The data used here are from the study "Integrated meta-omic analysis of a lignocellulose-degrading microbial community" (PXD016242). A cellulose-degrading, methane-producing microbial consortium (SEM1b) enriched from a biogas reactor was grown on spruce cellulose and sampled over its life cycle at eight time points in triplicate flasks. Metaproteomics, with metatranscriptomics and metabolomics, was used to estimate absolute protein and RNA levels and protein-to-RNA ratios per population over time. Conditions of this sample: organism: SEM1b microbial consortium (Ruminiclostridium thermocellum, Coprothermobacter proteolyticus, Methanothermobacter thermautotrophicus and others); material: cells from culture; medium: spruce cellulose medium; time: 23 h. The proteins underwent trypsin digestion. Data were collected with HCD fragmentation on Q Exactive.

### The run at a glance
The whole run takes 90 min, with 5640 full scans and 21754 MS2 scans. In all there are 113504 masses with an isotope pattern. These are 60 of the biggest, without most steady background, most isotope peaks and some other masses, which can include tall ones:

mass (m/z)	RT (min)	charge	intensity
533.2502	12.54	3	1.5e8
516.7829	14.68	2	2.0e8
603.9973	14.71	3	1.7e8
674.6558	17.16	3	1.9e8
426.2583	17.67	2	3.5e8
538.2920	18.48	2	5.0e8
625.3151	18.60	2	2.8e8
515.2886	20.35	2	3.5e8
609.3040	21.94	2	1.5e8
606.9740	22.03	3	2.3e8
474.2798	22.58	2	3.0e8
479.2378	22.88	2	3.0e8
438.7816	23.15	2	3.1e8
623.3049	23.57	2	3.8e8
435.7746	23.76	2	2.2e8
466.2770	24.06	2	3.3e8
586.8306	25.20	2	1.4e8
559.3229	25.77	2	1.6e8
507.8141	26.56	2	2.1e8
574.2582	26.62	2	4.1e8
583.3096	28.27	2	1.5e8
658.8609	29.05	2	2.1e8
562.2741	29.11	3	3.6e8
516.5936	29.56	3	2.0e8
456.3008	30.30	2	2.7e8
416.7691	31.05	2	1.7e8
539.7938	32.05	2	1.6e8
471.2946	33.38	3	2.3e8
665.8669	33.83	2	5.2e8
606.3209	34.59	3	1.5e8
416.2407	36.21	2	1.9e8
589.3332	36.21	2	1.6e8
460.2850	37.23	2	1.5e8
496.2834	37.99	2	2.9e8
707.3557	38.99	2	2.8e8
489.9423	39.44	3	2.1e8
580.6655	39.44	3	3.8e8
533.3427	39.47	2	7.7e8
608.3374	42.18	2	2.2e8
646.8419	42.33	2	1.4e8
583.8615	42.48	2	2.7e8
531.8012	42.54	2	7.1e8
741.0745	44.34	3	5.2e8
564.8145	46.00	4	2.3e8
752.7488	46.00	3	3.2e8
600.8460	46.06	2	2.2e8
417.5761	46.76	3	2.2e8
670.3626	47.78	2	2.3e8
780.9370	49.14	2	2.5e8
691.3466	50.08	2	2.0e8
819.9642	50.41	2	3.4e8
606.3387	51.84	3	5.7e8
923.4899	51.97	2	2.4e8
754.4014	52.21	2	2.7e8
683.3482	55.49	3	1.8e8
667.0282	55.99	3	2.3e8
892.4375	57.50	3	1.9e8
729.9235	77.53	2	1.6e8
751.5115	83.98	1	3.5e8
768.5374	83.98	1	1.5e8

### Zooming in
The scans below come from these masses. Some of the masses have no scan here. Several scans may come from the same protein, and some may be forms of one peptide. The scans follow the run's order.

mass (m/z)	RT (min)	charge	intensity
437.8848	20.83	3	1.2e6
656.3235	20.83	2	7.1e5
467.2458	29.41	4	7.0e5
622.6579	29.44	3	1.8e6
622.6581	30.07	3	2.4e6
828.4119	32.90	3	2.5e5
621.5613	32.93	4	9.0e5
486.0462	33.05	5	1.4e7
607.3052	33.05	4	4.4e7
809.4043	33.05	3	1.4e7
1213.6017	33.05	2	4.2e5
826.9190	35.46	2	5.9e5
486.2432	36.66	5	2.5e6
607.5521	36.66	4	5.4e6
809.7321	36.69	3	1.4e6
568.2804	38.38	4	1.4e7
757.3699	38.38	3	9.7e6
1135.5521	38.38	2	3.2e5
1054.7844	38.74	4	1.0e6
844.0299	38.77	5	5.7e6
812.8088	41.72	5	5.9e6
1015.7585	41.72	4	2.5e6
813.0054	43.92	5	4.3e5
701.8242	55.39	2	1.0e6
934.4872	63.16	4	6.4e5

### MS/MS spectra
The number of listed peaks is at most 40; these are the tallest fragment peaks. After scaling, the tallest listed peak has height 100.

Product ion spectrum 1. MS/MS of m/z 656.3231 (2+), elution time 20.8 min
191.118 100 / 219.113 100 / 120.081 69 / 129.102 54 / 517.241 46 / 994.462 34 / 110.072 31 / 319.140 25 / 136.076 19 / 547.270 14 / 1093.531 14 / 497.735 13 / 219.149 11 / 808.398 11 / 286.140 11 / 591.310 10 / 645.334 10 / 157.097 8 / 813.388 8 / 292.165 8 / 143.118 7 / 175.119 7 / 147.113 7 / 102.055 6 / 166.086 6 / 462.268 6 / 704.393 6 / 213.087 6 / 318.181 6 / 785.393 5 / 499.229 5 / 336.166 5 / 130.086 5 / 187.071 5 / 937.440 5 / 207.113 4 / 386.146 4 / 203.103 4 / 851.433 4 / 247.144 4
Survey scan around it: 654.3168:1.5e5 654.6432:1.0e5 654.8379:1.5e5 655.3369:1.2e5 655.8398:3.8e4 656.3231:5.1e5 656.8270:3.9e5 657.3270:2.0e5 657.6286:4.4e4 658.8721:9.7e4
Ion assignments:
| m/z | ion |
|---|---|
| 319.140 | y2 +HY |
| 517.241 | y4 +PT |
| 645.334 | y5 +K |
| 808.398 | y6 +Y |
| 937.440 | y7 +E |
| 994.462 | y8 +G |
| 497.735 | y8++ |
| 1093.531 | y9 +V |
| 547.270 | y9++ |
| 219.113 | b2 +AF |
| 318.181 | b3 +V |
| 499.229 | y4-H2O |
| 191.118 | a2 |
| 129.102 | internal-VG-CO |
| 157.097 | internal-VG |
| 187.071 | internal-GE |
| 219.149 | internal-FV-CO |
| 247.144 | internal-FV |
| 286.140 | internal-VGE |
| 292.165 | internal-YK |
| 336.166 | internal-PTH |
| 102.055 | imm. E |
| 110.072 | imm. H |
| 120.081 | imm. F |
| 136.076 | imm. Y |
Interpretation: AFVGEYKPTHY
P(correct): 99%
Protein: Pyruvate flavodoxin/ferredoxin oxidoreductase domain protein (Cthe_2392, A3DI15, Acetivibrio thermocellus)

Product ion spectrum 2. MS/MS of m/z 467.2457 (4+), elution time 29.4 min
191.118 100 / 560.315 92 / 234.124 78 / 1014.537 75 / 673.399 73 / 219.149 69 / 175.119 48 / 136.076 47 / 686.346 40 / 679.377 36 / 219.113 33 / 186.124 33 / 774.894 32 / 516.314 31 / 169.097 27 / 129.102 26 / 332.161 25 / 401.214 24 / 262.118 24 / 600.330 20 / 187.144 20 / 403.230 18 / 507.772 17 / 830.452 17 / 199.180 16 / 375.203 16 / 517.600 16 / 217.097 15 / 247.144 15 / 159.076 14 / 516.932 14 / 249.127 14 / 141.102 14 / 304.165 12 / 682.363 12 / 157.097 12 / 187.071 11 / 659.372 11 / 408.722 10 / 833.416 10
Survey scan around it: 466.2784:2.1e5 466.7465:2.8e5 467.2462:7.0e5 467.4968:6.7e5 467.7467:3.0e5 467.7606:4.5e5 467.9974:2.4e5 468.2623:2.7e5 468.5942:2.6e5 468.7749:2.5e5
Ion assignments:
| m/z | ion |
|---|---|
| 175.119 | y1 +R |
| 403.230 | y3 +LD |
| 516.314 | y4 +L |
| 679.377 | y5 +Y |
| 408.722 | y6++ +H |
| 1014.537 | y8 +PT |
| 507.772 | y8++ |
| 600.330 | y9++ +K(cam) |
| 774.894 | y12++ +GEY |
| 516.932 | y12+++ |
| 219.113 | b2 +AF |
| 375.203 | b4 +VG |
| 191.118 | a2 |
| 129.102 | internal-VG-CO |
| 157.097 | internal-VG |
| 159.076 | internal-GE-CO |
| 187.071 | internal-GE |
| 219.149 | internal-FV-CO |
| 247.144 | internal-FV |
| 304.165 | internal-FVG |
| 136.076 | imm. Y |
Interpretation: AFVGEYK(cam)PTHYLLDR
P(correct): 85%
Protein: Pyruvate flavodoxin/ferredoxin oxidoreductase domain protein (Cthe_2392, A3DI15, Acetivibrio thermocellus)

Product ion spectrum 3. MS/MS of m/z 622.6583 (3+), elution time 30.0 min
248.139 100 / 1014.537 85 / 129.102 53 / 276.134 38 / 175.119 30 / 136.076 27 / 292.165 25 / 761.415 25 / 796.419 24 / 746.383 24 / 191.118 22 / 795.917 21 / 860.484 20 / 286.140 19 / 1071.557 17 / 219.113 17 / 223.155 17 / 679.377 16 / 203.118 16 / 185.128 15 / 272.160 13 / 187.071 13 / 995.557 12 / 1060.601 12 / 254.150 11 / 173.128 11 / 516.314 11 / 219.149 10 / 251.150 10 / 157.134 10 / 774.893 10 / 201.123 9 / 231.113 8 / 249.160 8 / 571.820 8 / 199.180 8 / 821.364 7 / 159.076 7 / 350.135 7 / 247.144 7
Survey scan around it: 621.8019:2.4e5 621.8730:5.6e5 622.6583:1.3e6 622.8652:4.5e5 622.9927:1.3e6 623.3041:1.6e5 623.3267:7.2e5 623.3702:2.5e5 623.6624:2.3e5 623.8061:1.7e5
The same neutral mass as scan 2, in a different charge state. A modification may sit on another residue here, which would move the fragments between the two sites. Recurring here: that scan's y1, y4, y5 and y8.
Ion assignments:
| m/z | ion |
|---|---|
| 175.119 | y1 +R |
| 516.314 | y4 +LLD |
| 679.377 | y5 +Y |
| 1014.537 | y8 +PTH |
| 571.820 | y9++ +K |
| 746.383 | y12++ +GEY |
| 795.917 | y13++ +V |
| 276.134 | b2 +(cam)-AF |
| 248.139 | a2 |
| 159.076 | internal-GE-CO |
| 187.071 | internal-GE |
| 219.149 | internal-FV-CO |
| 247.144 | internal-FV |
| 286.140 | internal-VGE |
| 292.165 | internal-YK |
| 350.135 | internal-GEY |
| 136.076 | imm. Y |
| 796.419 | y13++ M+1 |
Interpretation: (cam)-AFVGEYKPTHYLLDR
P(correct): 70%
Protein: Pyruvate flavodoxin/ferredoxin oxidoreductase domain protein (Cthe_2392, A3DI15, Acetivibrio thermocellus), if the peptide is right

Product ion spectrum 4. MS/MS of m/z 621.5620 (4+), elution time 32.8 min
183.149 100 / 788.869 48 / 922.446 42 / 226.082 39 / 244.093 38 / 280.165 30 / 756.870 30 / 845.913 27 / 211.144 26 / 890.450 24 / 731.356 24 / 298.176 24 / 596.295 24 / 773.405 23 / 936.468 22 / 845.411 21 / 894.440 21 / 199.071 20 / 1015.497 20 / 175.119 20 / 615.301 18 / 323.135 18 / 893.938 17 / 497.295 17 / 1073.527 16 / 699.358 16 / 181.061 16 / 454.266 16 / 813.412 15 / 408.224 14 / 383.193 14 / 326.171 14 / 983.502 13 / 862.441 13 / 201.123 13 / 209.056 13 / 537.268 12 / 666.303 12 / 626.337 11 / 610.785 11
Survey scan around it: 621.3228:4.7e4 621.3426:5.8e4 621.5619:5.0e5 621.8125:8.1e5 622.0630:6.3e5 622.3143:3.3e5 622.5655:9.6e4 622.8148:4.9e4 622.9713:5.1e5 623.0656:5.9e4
Ion assignments:
| m/z | ion |
|---|---|
| 175.119 | y1 +R |
| 497.295 | y3 +HK(cam) |
| 626.337 | y4 +E |
| 773.405 | y5 +F |
| 936.468 | y6 +Y |
| 1073.527 | y7 +H |
| 537.268 | y7++ |
| 610.785 | y8++ +M(ox) |
| 731.356 | y10++ +LQ |
| 788.869 | y11++ +D |
| 845.411 | y12++ +L |
| 893.938 | y13++ +P |
| 596.295 | y13+++ |
| 922.446 | y14++ +G |
| 615.301 | y14+++ |
| 1015.497 | y16++ +SV |
| 244.093 | b2 +EN |
| 666.303 | y9-NH3++ |
| 699.358 | y10-CH4SO++ |
| 756.870 | y11-CH4SO++ |
| 813.412 | y12-CH4SO++ |
| 890.450 | y14-CH4SO++ |
| 983.502 | y16-CH4SO++ |
| 226.082 | b2-H2O |
| 323.135 | b3-H2O |
| 183.149 | internal-PI-CO |
| 201.123 | internal-IS |
| 211.144 | internal-PI |
| 280.165 | internal-PIS-H2O |
| 298.176 | internal-PIS |
| 326.171 | internal-PLD |
| 383.193 | internal-GPLD |
| 454.266 | internal-PISVG |
| 845.913 | y12++ M+1 |
| 894.440 | y13++ M+1 |
Interpretation: ENPISVGPLDLQM(ox)HYFEHK(cam)R
P(correct): 40%
Not ruled out: ENPISVGPLDLQM(ox)HYFEH(cam)KR (35%)
Protein: Pyruvate flavodoxin/ferredoxin oxidoreductase domain protein (Cthe_2392, A3DI15, Acetivibrio thermocellus), if the peptide is right

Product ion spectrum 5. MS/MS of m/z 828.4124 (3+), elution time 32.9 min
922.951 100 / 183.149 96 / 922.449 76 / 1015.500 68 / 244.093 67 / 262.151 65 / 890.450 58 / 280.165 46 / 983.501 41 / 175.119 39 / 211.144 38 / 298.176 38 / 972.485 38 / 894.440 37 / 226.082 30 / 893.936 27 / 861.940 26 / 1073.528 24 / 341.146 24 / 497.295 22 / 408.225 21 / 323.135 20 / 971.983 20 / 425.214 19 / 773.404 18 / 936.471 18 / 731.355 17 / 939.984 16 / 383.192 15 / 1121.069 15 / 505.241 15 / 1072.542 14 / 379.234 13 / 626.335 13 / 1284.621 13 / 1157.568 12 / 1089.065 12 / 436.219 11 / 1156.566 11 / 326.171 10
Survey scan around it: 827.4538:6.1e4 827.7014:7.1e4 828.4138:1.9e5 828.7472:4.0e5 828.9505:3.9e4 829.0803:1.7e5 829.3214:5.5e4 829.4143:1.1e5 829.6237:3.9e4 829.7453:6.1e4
Ion assignments:
| m/z | ion |
|---|---|
| 175.119 | y1 +R |
| 497.295 | y3 +HK(cam) |
| 626.335 | y4 +E |
| 773.404 | y5 +F |
| 936.471 | y6 +Y |
| 1073.528 | y7 +H |
| 731.355 | y10++ +LQM(ox) |
| 893.936 | y13++ +PLD |
| 922.449 | y14++ +G |
| 971.983 | y15++ +V |
| 1015.500 | y16++ +S |
| 244.093 | b2 +EN |
| 341.146 | b3 +P |
| 1156.566 | y8-CH4SO |
| 1284.621 | y9-CH4SO |
| 861.940 | y13-CH4SO++ |
| 890.450 | y14-CH4SO++ |
| 939.984 | y15-CH4SO++ |
| 983.501 | y16-CH4SO++ |
| 226.082 | b2-H2O |
| 323.135 | b3-H2O |
| 436.219 | b4-H2O |
| 183.149 | internal-PI-CO |
| 211.144 | internal-PI |
| 280.165 | internal-PIS-H2O |
| 298.176 | internal-PIS |
| 326.171 | internal-PLD |
| 383.192 | internal-GPLD |
| 894.440 | y13++ M+1 |
| 922.951 | y14++ M+1 |
| 972.485 | y15++ M+1 |
| 1157.568 | y8-CH4SO M+1 |
Interpretation: ENPISVGPLDLQM(ox)HYFEHK(cam)R
P(correct): 40%
Not ruled out: ENPISVGPLDLQM(ox)HYFEH(cam)KR (35%)
Protein: Pyruvate flavodoxin/ferredoxin oxidoreductase domain protein (Cthe_2392, A3DI15, Acetivibrio thermocellus), if the peptide is right

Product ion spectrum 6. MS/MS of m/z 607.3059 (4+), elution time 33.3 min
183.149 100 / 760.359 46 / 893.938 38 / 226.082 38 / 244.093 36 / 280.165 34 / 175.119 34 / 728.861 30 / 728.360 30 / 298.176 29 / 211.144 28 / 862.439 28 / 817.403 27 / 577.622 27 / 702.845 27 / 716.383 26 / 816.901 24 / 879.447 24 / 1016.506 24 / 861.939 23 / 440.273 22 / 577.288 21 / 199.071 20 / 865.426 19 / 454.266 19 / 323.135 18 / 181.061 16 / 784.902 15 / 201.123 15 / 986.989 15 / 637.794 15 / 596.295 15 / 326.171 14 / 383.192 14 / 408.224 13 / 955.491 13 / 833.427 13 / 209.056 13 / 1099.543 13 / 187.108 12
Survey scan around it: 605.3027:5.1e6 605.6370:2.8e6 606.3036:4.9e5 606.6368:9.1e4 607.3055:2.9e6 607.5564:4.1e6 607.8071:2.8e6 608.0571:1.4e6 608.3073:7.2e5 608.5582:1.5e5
Ion assignments:
| m/z | ion |
|---|---|
| 175.119 | y1 +R |
| 440.273 | y3 +HK |
| 716.383 | y5 +FE |
| 879.447 | y6 +Y |
| 1016.506 | y7 +H |
| 702.845 | y10++ +LQM(ox) |
| 760.359 | y11++ +D |
| 816.901 | y12++ +L |
| 865.426 | y13++ +P |
| 577.288 | y13+++ |
| 893.938 | y14++ +G |
| 596.295 | y14+++ |
| 986.989 | y16++ +SV |
| 244.093 | b2 +EN |
| 1099.543 | y8-CH4SO |
| 637.794 | y9-NH3++ |
| 728.360 | y11-CH4SO++ |
| 784.902 | y12-CH4SO++ |
| 833.427 | y13-CH4SO++ |
| 861.939 | y14-CH4SO++ |
| 226.082 | b2-H2O |
| 323.135 | b3-H2O |
| 183.149 | internal-PI-CO |
| 187.108 | internal-SV |
| 201.123 | internal-IS |
| 211.144 | internal-PI |
| 280.165 | internal-PIS-H2O |
| 298.176 | internal-PIS |
| 326.171 | internal-PLD |
| 383.192 | internal-GPLD |
| 454.266 | internal-PISVG |
| 577.622 | y13+++ M+1 |
| 728.861 | y11-CH4SO++ M+1 |
| 817.403 | y12++ M+1 |
| 862.439 | y14-CH4SO++ M+1 |
Interpretation: ENPISVGPLDLQM(ox)HYFEHKR
P(correct): 99%
Protein: Pyruvate flavodoxin/ferredoxin oxidoreductase domain protein (Cthe_2392, A3DI15, Acetivibrio thermocellus)

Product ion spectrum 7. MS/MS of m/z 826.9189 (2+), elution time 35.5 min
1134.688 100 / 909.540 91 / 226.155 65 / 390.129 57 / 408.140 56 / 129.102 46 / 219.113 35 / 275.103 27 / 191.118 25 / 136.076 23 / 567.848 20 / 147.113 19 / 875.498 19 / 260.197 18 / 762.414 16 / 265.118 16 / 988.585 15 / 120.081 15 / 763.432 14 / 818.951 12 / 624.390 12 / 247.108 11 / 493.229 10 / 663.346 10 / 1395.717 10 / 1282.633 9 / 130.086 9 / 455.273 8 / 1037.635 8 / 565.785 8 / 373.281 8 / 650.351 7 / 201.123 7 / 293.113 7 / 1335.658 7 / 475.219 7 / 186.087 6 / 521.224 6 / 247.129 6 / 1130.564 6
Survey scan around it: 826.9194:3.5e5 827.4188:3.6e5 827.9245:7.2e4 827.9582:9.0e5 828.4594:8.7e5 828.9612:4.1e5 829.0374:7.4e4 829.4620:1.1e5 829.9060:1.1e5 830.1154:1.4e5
Ion assignments:
| m/z | ion |
|---|---|
| 247.129 | y2 +LD |
| 1335.658 | y11 |
| 219.113 | b2 +AF |
| 1130.564 | b10 |
| 565.785 | b10++ |
| 191.118 | a2 |
| 120.081 | imm. F |
| 136.076 | imm. Y |
Interpretation: AFVGEYKPTHYLLD
P(correct): 35%
Protein: Pyruvate flavodoxin/ferredoxin oxidoreductase domain protein (Cthe_2392, A3DI15, Acetivibrio thermocellus), if the peptide is right

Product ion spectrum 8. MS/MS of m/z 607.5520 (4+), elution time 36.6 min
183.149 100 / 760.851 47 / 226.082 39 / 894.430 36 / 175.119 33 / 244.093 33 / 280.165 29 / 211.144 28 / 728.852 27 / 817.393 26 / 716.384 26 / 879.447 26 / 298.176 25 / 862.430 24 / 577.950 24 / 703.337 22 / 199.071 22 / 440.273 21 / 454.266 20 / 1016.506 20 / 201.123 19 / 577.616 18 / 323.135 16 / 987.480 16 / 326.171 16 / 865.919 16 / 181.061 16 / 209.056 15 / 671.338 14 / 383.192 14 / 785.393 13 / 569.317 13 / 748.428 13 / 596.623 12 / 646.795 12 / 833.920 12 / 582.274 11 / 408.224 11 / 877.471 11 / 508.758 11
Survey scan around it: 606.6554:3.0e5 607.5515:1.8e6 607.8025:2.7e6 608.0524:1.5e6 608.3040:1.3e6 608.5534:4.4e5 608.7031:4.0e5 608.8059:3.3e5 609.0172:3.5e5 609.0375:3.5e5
Against scan 6, the neutral mass is about 0.98 Da heavier. The peaks in common include scan 6's b2, y1, y3, y5, y6 and y7. Shifted by that mass, divided by the ion's charge: that scan's y10++ to 703.337, y11++ to 760.851, y12++ to 817.393, y13++ to 865.919, y13+++ to 577.616.
Ion assignments:
| m/z | ion |
|---|---|
| 175.119 | y1 +R |
| 440.273 | y3 +HK |
| 569.317 | y4 +E |
| 716.384 | y5 +F |
| 879.447 | y6 +Y |
| 1016.506 | y7 +H |
| 508.758 | y7++ |
| 582.274 | y8++ +M(ox) |
| 646.795 | y9++ +Q(deam) |
| 703.337 | y10++ +L |
| 760.851 | y11++ +D |
| 817.393 | y12++ +L |
| 865.919 | y13++ +P |
| 577.616 | y13+++ |
| 894.430 | y14++ +G |
| 596.623 | y14+++ |
| 987.480 | y16++ +SV |
| 244.093 | b2 +EN |
| 671.338 | y10-CH4SO++ |
| 728.852 | y11-CH4SO++ |
| 785.393 | y12-CH4SO++ |
| 833.920 | y13-CH4SO++ |
| 862.430 | y14-CH4SO++ |
| 226.082 | b2-H2O |
| 323.135 | b3-H2O |
| 183.149 | internal-PI-CO |
| 201.123 | internal-IS |
| 211.144 | internal-PI |
| 280.165 | internal-PIS-H2O |
| 298.176 | internal-PIS |
| 326.171 | internal-PLD |
| 383.192 | internal-GPLD |
| 454.266 | internal-PISVG |
| 577.950 | y13+++ M+1 |
Interpretation: ENPISVGPLDLQ(deam)M(ox)HYFEHKR
P(correct): 99%
Protein: Pyruvate flavodoxin/ferredoxin oxidoreductase domain protein (Cthe_2392, A3DI15, Acetivibrio thermocellus)

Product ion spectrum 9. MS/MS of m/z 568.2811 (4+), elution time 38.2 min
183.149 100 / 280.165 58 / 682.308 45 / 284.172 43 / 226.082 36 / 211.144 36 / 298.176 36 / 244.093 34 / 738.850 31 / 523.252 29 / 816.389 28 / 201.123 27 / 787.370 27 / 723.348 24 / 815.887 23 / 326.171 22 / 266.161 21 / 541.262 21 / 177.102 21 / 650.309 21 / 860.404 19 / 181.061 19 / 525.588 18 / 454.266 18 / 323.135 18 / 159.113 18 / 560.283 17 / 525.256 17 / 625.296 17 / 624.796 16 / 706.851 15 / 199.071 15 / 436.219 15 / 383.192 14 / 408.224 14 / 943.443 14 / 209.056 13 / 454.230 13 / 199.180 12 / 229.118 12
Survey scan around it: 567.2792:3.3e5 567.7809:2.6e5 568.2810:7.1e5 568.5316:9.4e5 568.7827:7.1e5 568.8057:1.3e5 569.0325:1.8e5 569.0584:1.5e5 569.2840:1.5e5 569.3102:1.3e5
Against scan 6, the neutral mass is about 156.10 Da lighter. The peaks in common include that scan's b2. Moved by the same mass, divided by the ion's charge: that scan's y3 to 284.172 (y2 here), y5 to 560.283 (y4 here), y6 to 723.348 (y5 here), y7 to 860.404 (y6 here), y10++ to 624.796 (y9++ here).
Ion assignments:
| m/z | ion |
|---|---|
| 284.172 | y2 +HK |
| 560.283 | y4 +FE |
| 723.348 | y5 +Y |
| 860.404 | y6 +H |
| 624.796 | y9++ +LQM(ox) |
| 682.308 | y10++ +D |
| 738.850 | y11++ +L |
| 787.370 | y12++ +P |
| 525.256 | y12+++ |
| 815.887 | y13++ +G |
| 244.093 | b2 +EN |
| 454.230 | b4 +PI |
| 541.262 | b5 +S |
| 266.161 | y2-H2O |
| 943.443 | y7-CH4SO |
| 650.309 | y10-CH4SO++ |
| 706.851 | y11-CH4SO++ |
| 226.082 | b2-H2O |
| 323.135 | b3-H2O |
| 436.219 | b4-H2O |
| 523.252 | b5-H2O |
| 183.149 | internal-PI-CO |
| 201.123 | internal-IS |
| 211.144 | internal-PI |
| 229.118 | internal-LD |
| 280.165 | internal-PIS-H2O |
| 298.176 | internal-PIS |
| 326.171 | internal-PLD |
| 383.192 | internal-GPLD |
| 454.266 | internal-PISVG |
| 525.588 | y12+++ M+1 |
| 625.296 | y9++ M+1 |
| 816.389 | y13++ M+1 |
Interpretation: ENPISVGPLDLQM(ox)HYFEHK
P(correct): 99%
Protein: Pyruvate flavodoxin/ferredoxin oxidoreductase domain protein (Cthe_2392, A3DI15, Acetivibrio thermocellus)

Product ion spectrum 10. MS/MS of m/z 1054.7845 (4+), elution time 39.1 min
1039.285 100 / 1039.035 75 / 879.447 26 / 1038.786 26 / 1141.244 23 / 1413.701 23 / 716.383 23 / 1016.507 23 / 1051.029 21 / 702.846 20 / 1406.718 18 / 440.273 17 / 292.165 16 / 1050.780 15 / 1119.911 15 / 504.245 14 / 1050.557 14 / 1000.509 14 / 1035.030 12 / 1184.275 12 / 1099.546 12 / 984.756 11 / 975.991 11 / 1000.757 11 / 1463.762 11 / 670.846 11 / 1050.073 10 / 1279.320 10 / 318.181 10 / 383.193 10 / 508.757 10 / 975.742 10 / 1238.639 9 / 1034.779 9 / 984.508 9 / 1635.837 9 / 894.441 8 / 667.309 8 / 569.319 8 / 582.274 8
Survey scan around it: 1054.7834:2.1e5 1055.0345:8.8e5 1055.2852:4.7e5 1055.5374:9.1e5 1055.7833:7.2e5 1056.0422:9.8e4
Compared with scan 6, the neutral mass is about 1789.91 Da heavier. Recurring here: scan 6's y3, y5, y6, y7 and y10++.
Ion assignments:
| m/z | ion |
|---|---|
| 440.273 | y3 +HKR |
| 569.319 | y4 +E |
| 716.383 | y5 +F |
| 879.447 | y6 +Y |
| 1016.507 | y7 +H |
| 508.757 | y7++ |
| 582.274 | y8++ +M(ox) |
| 702.846 | y10++ +LQ |
| 1141.244 | y28+++ |
| 318.181 | b3 +AFV |
| 504.245 | b5 +GE |
| 667.309 | b6 +Y |
| 1406.718 | b12 |
| 1099.546 | y8-CH4SO |
| 670.846 | y10-CH4SO++ |
| 1038.786 | precursor-CH4SO++++ |
| 383.193 | internal-GPLD |
| 1039.035 | precursor-CH4SO++++ M+1 |
| 1039.285 | precursor-CH4SO++++ M+2 |
Interpretation: AFVGEYKPTHYLLDRENPISVGPLDLQM(ox)HYFEHKR
P(correct): 90%
Protein: Pyruvate flavodoxin/ferredoxin oxidoreductase domain protein (Cthe_2392, A3DI15, Acetivibrio thermocellus)

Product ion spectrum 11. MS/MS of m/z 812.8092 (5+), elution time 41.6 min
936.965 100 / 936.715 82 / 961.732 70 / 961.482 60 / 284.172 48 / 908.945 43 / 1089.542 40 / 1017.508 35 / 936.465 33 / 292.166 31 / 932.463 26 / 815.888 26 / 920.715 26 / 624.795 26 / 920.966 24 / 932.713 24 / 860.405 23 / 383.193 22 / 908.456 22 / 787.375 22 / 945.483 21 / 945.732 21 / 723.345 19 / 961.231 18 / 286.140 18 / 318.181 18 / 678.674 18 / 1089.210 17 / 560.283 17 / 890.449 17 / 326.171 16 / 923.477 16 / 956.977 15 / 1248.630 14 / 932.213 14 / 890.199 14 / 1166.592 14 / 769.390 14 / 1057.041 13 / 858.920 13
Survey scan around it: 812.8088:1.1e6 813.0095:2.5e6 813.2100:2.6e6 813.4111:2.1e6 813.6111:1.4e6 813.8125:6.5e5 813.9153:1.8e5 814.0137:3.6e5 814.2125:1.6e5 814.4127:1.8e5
Relative to scan 10, the neutral mass is about 156.10 Da lighter. Recurring here: scan 10's b3. Moved by the same mass, divided by the ion's charge: that scan's y3 to 284.172 (y2 here), y5 to 560.283 (y4 here), y6 to 723.345 (y5 here), y7 to 860.405 (y6 here), y10++ to 624.795 (y9++ here).
Ion assignments:
| m/z | ion |
|---|---|
| 284.172 | y2 +HK |
| 560.283 | y4 +FE |
| 723.345 | y5 +Y |
| 860.405 | y6 +H |
| 624.795 | y9++ +LQM(ox) |
| 787.375 | y12++ +PLD |
| 815.888 | y13++ +G |
| 908.945 | y15++ +SV |
| 1089.210 | y27+++ |
| 318.181 | b3 +AFV |
| 1017.508 | b17++ |
| 678.674 | b17+++ |
| 286.140 | internal-VGE |
| 326.171 | internal-PLD |
| 383.193 | internal-GPLD |
| 1089.542 | y27+++ M+1 |
Interpretation: AFVGEYKPTHYLLDRENPISVGPLDLQM(ox)HYFEHK
P(correct): 90%
Protein: Pyruvate flavodoxin/ferredoxin oxidoreductase domain protein (Cthe_2392, A3DI15, Acetivibrio thermocellus)

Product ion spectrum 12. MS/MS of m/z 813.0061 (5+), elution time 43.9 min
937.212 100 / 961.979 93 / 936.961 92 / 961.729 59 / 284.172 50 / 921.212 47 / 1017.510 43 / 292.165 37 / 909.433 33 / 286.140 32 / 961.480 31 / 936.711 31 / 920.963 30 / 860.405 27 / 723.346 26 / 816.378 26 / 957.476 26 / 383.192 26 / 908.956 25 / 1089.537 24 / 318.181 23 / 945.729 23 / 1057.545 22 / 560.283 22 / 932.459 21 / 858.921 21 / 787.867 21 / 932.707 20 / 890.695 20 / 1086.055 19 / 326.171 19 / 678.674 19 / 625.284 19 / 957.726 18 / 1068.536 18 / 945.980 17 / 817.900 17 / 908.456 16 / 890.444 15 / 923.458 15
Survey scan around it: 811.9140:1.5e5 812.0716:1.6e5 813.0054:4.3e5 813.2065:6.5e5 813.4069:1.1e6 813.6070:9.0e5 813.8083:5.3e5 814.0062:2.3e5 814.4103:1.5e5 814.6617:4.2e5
Relative to scan 11, the neutral mass is about 0.98 Da heavier. Recurring here: that scan's b3, b17++, b17+++, y2, y4, y5 and y6. Moved by the same mass, divided by the ion's charge: that scan's y9++ to 625.284, y12++ to 787.867, y13++ to 816.378, y15++ to 909.433, y27+++ to 1089.537.
Ion assignments:
| m/z | ion |
|---|---|
| 284.172 | y2 +HK |
| 560.283 | y4 +FE |
| 723.346 | y5 +Y |
| 860.405 | y6 +H |
| 625.284 | y9++ +LQ(deam)M(ox) |
| 787.867 | y12++ +PLD |
| 816.378 | y13++ +G |
| 909.433 | y15++ +SV |
| 923.458 | y23+++ |
| 1089.537 | y27+++ |
| 318.181 | b3 +AFV |
| 1017.510 | b17++ |
| 678.674 | b17+++ |
| 286.140 | internal-VGE |
| 326.171 | internal-PLD |
| 383.192 | internal-GPLD |
Interpretation: AFVGEYKPTHYLLDRENPISVGPLDLQ(deam)M(ox)HYFEHK
P(correct): 85%
Protein: Pyruvate flavodoxin/ferredoxin oxidoreductase domain protein (Cthe_2392, A3DI15, Acetivibrio thermocellus)

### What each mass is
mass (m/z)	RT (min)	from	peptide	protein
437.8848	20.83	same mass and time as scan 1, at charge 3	AFVGEYKPTHY	Pyruvate flavodoxin/ferredoxin oxidoreductase domain protein (A3DI15)
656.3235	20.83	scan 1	AFVGEYKPTHY	Pyruvate flavodoxin/ferredoxin oxidoreductase domain protein (A3DI15)
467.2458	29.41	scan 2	AFVGEYK(cam)PTHYLLDR	Pyruvate flavodoxin/ferredoxin oxidoreductase domain protein (A3DI15)
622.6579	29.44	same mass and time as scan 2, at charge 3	AFVGEYK(cam)PTHYLLDR	Pyruvate flavodoxin/ferredoxin oxidoreductase domain protein (A3DI15)
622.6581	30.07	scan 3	(cam)-AFVGEYKPTHYLLDR (uncertain)	Pyruvate flavodoxin/ferredoxin oxidoreductase domain protein (A3DI15), if the peptide is right
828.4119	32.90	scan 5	ENPISVGPLDLQM(ox)HYFEHK(cam)R (only a guess)	Pyruvate flavodoxin/ferredoxin oxidoreductase domain protein (A3DI15), if the peptide is right
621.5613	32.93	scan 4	ENPISVGPLDLQM(ox)HYFEHK(cam)R (only a guess)	Pyruvate flavodoxin/ferredoxin oxidoreductase domain protein (A3DI15), if the peptide is right
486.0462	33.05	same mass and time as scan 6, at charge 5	ENPISVGPLDLQM(ox)HYFEHKR	Pyruvate flavodoxin/ferredoxin oxidoreductase domain protein (A3DI15)
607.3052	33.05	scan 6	ENPISVGPLDLQM(ox)HYFEHKR	Pyruvate flavodoxin/ferredoxin oxidoreductase domain protein (A3DI15)
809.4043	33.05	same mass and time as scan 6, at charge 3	ENPISVGPLDLQM(ox)HYFEHKR	Pyruvate flavodoxin/ferredoxin oxidoreductase domain protein (A3DI15)
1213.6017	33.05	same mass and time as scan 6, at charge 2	ENPISVGPLDLQM(ox)HYFEHKR	Pyruvate flavodoxin/ferredoxin oxidoreductase domain protein (A3DI15)
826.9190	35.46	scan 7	AFVGEYKPTHYLLD (only a guess)	Pyruvate flavodoxin/ferredoxin oxidoreductase domain protein (A3DI15), if the peptide is right
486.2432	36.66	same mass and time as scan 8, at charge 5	ENPISVGPLDLQ(deam)M(ox)HYFEHKR	Pyruvate flavodoxin/ferredoxin oxidoreductase domain protein (A3DI15)
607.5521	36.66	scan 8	ENPISVGPLDLQ(deam)M(ox)HYFEHKR	Pyruvate flavodoxin/ferredoxin oxidoreductase domain protein (A3DI15)
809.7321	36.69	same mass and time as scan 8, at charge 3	ENPISVGPLDLQ(deam)M(ox)HYFEHKR	Pyruvate flavodoxin/ferredoxin oxidoreductase domain protein (A3DI15)
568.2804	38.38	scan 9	ENPISVGPLDLQM(ox)HYFEHK	Pyruvate flavodoxin/ferredoxin oxidoreductase domain protein (A3DI15)
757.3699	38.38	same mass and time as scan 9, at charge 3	ENPISVGPLDLQM(ox)HYFEHK	Pyruvate flavodoxin/ferredoxin oxidoreductase domain protein (A3DI15)
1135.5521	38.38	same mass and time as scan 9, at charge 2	ENPISVGPLDLQM(ox)HYFEHK	Pyruvate flavodoxin/ferredoxin oxidoreductase domain protein (A3DI15)
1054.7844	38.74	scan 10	AFVGEYKPTHYLLDRENPISVGPLDLQM(ox)HYFEHKR	Pyruvate flavodoxin/ferredoxin oxidoreductase domain protein (A3DI15)
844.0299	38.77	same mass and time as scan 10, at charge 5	AFVGEYKPTHYLLDRENPISVGPLDLQM(ox)HYFEHKR	Pyruvate flavodoxin/ferredoxin oxidoreductase domain protein (A3DI15)
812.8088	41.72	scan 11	AFVGEYKPTHYLLDRENPISVGPLDLQM(ox)HYFEHK	Pyruvate flavodoxin/ferredoxin oxidoreductase domain protein (A3DI15)
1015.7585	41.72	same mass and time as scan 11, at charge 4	AFVGEYKPTHYLLDRENPISVGPLDLQM(ox)HYFEHK	Pyruvate flavodoxin/ferredoxin oxidoreductase domain protein (A3DI15)
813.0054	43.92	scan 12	AFVGEYKPTHYLLDRENPISVGPLDLQ(deam)M(ox)HYFEHK	Pyruvate flavodoxin/ferredoxin oxidoreductase domain protein (A3DI15)
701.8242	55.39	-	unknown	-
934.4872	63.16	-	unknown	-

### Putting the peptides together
- Scans 1, 2, 6, 8, 9, 10, 11 and 12: 6 peptides of Pyruvate flavodoxin/ferredoxin oxidoreductase domain protein (Cthe_2392, A3DI15, Acetivibrio thermocellus). These scans cover residues 189-223 of its 394 residues. Scans 3, 4, 5 and 7 may belong here too.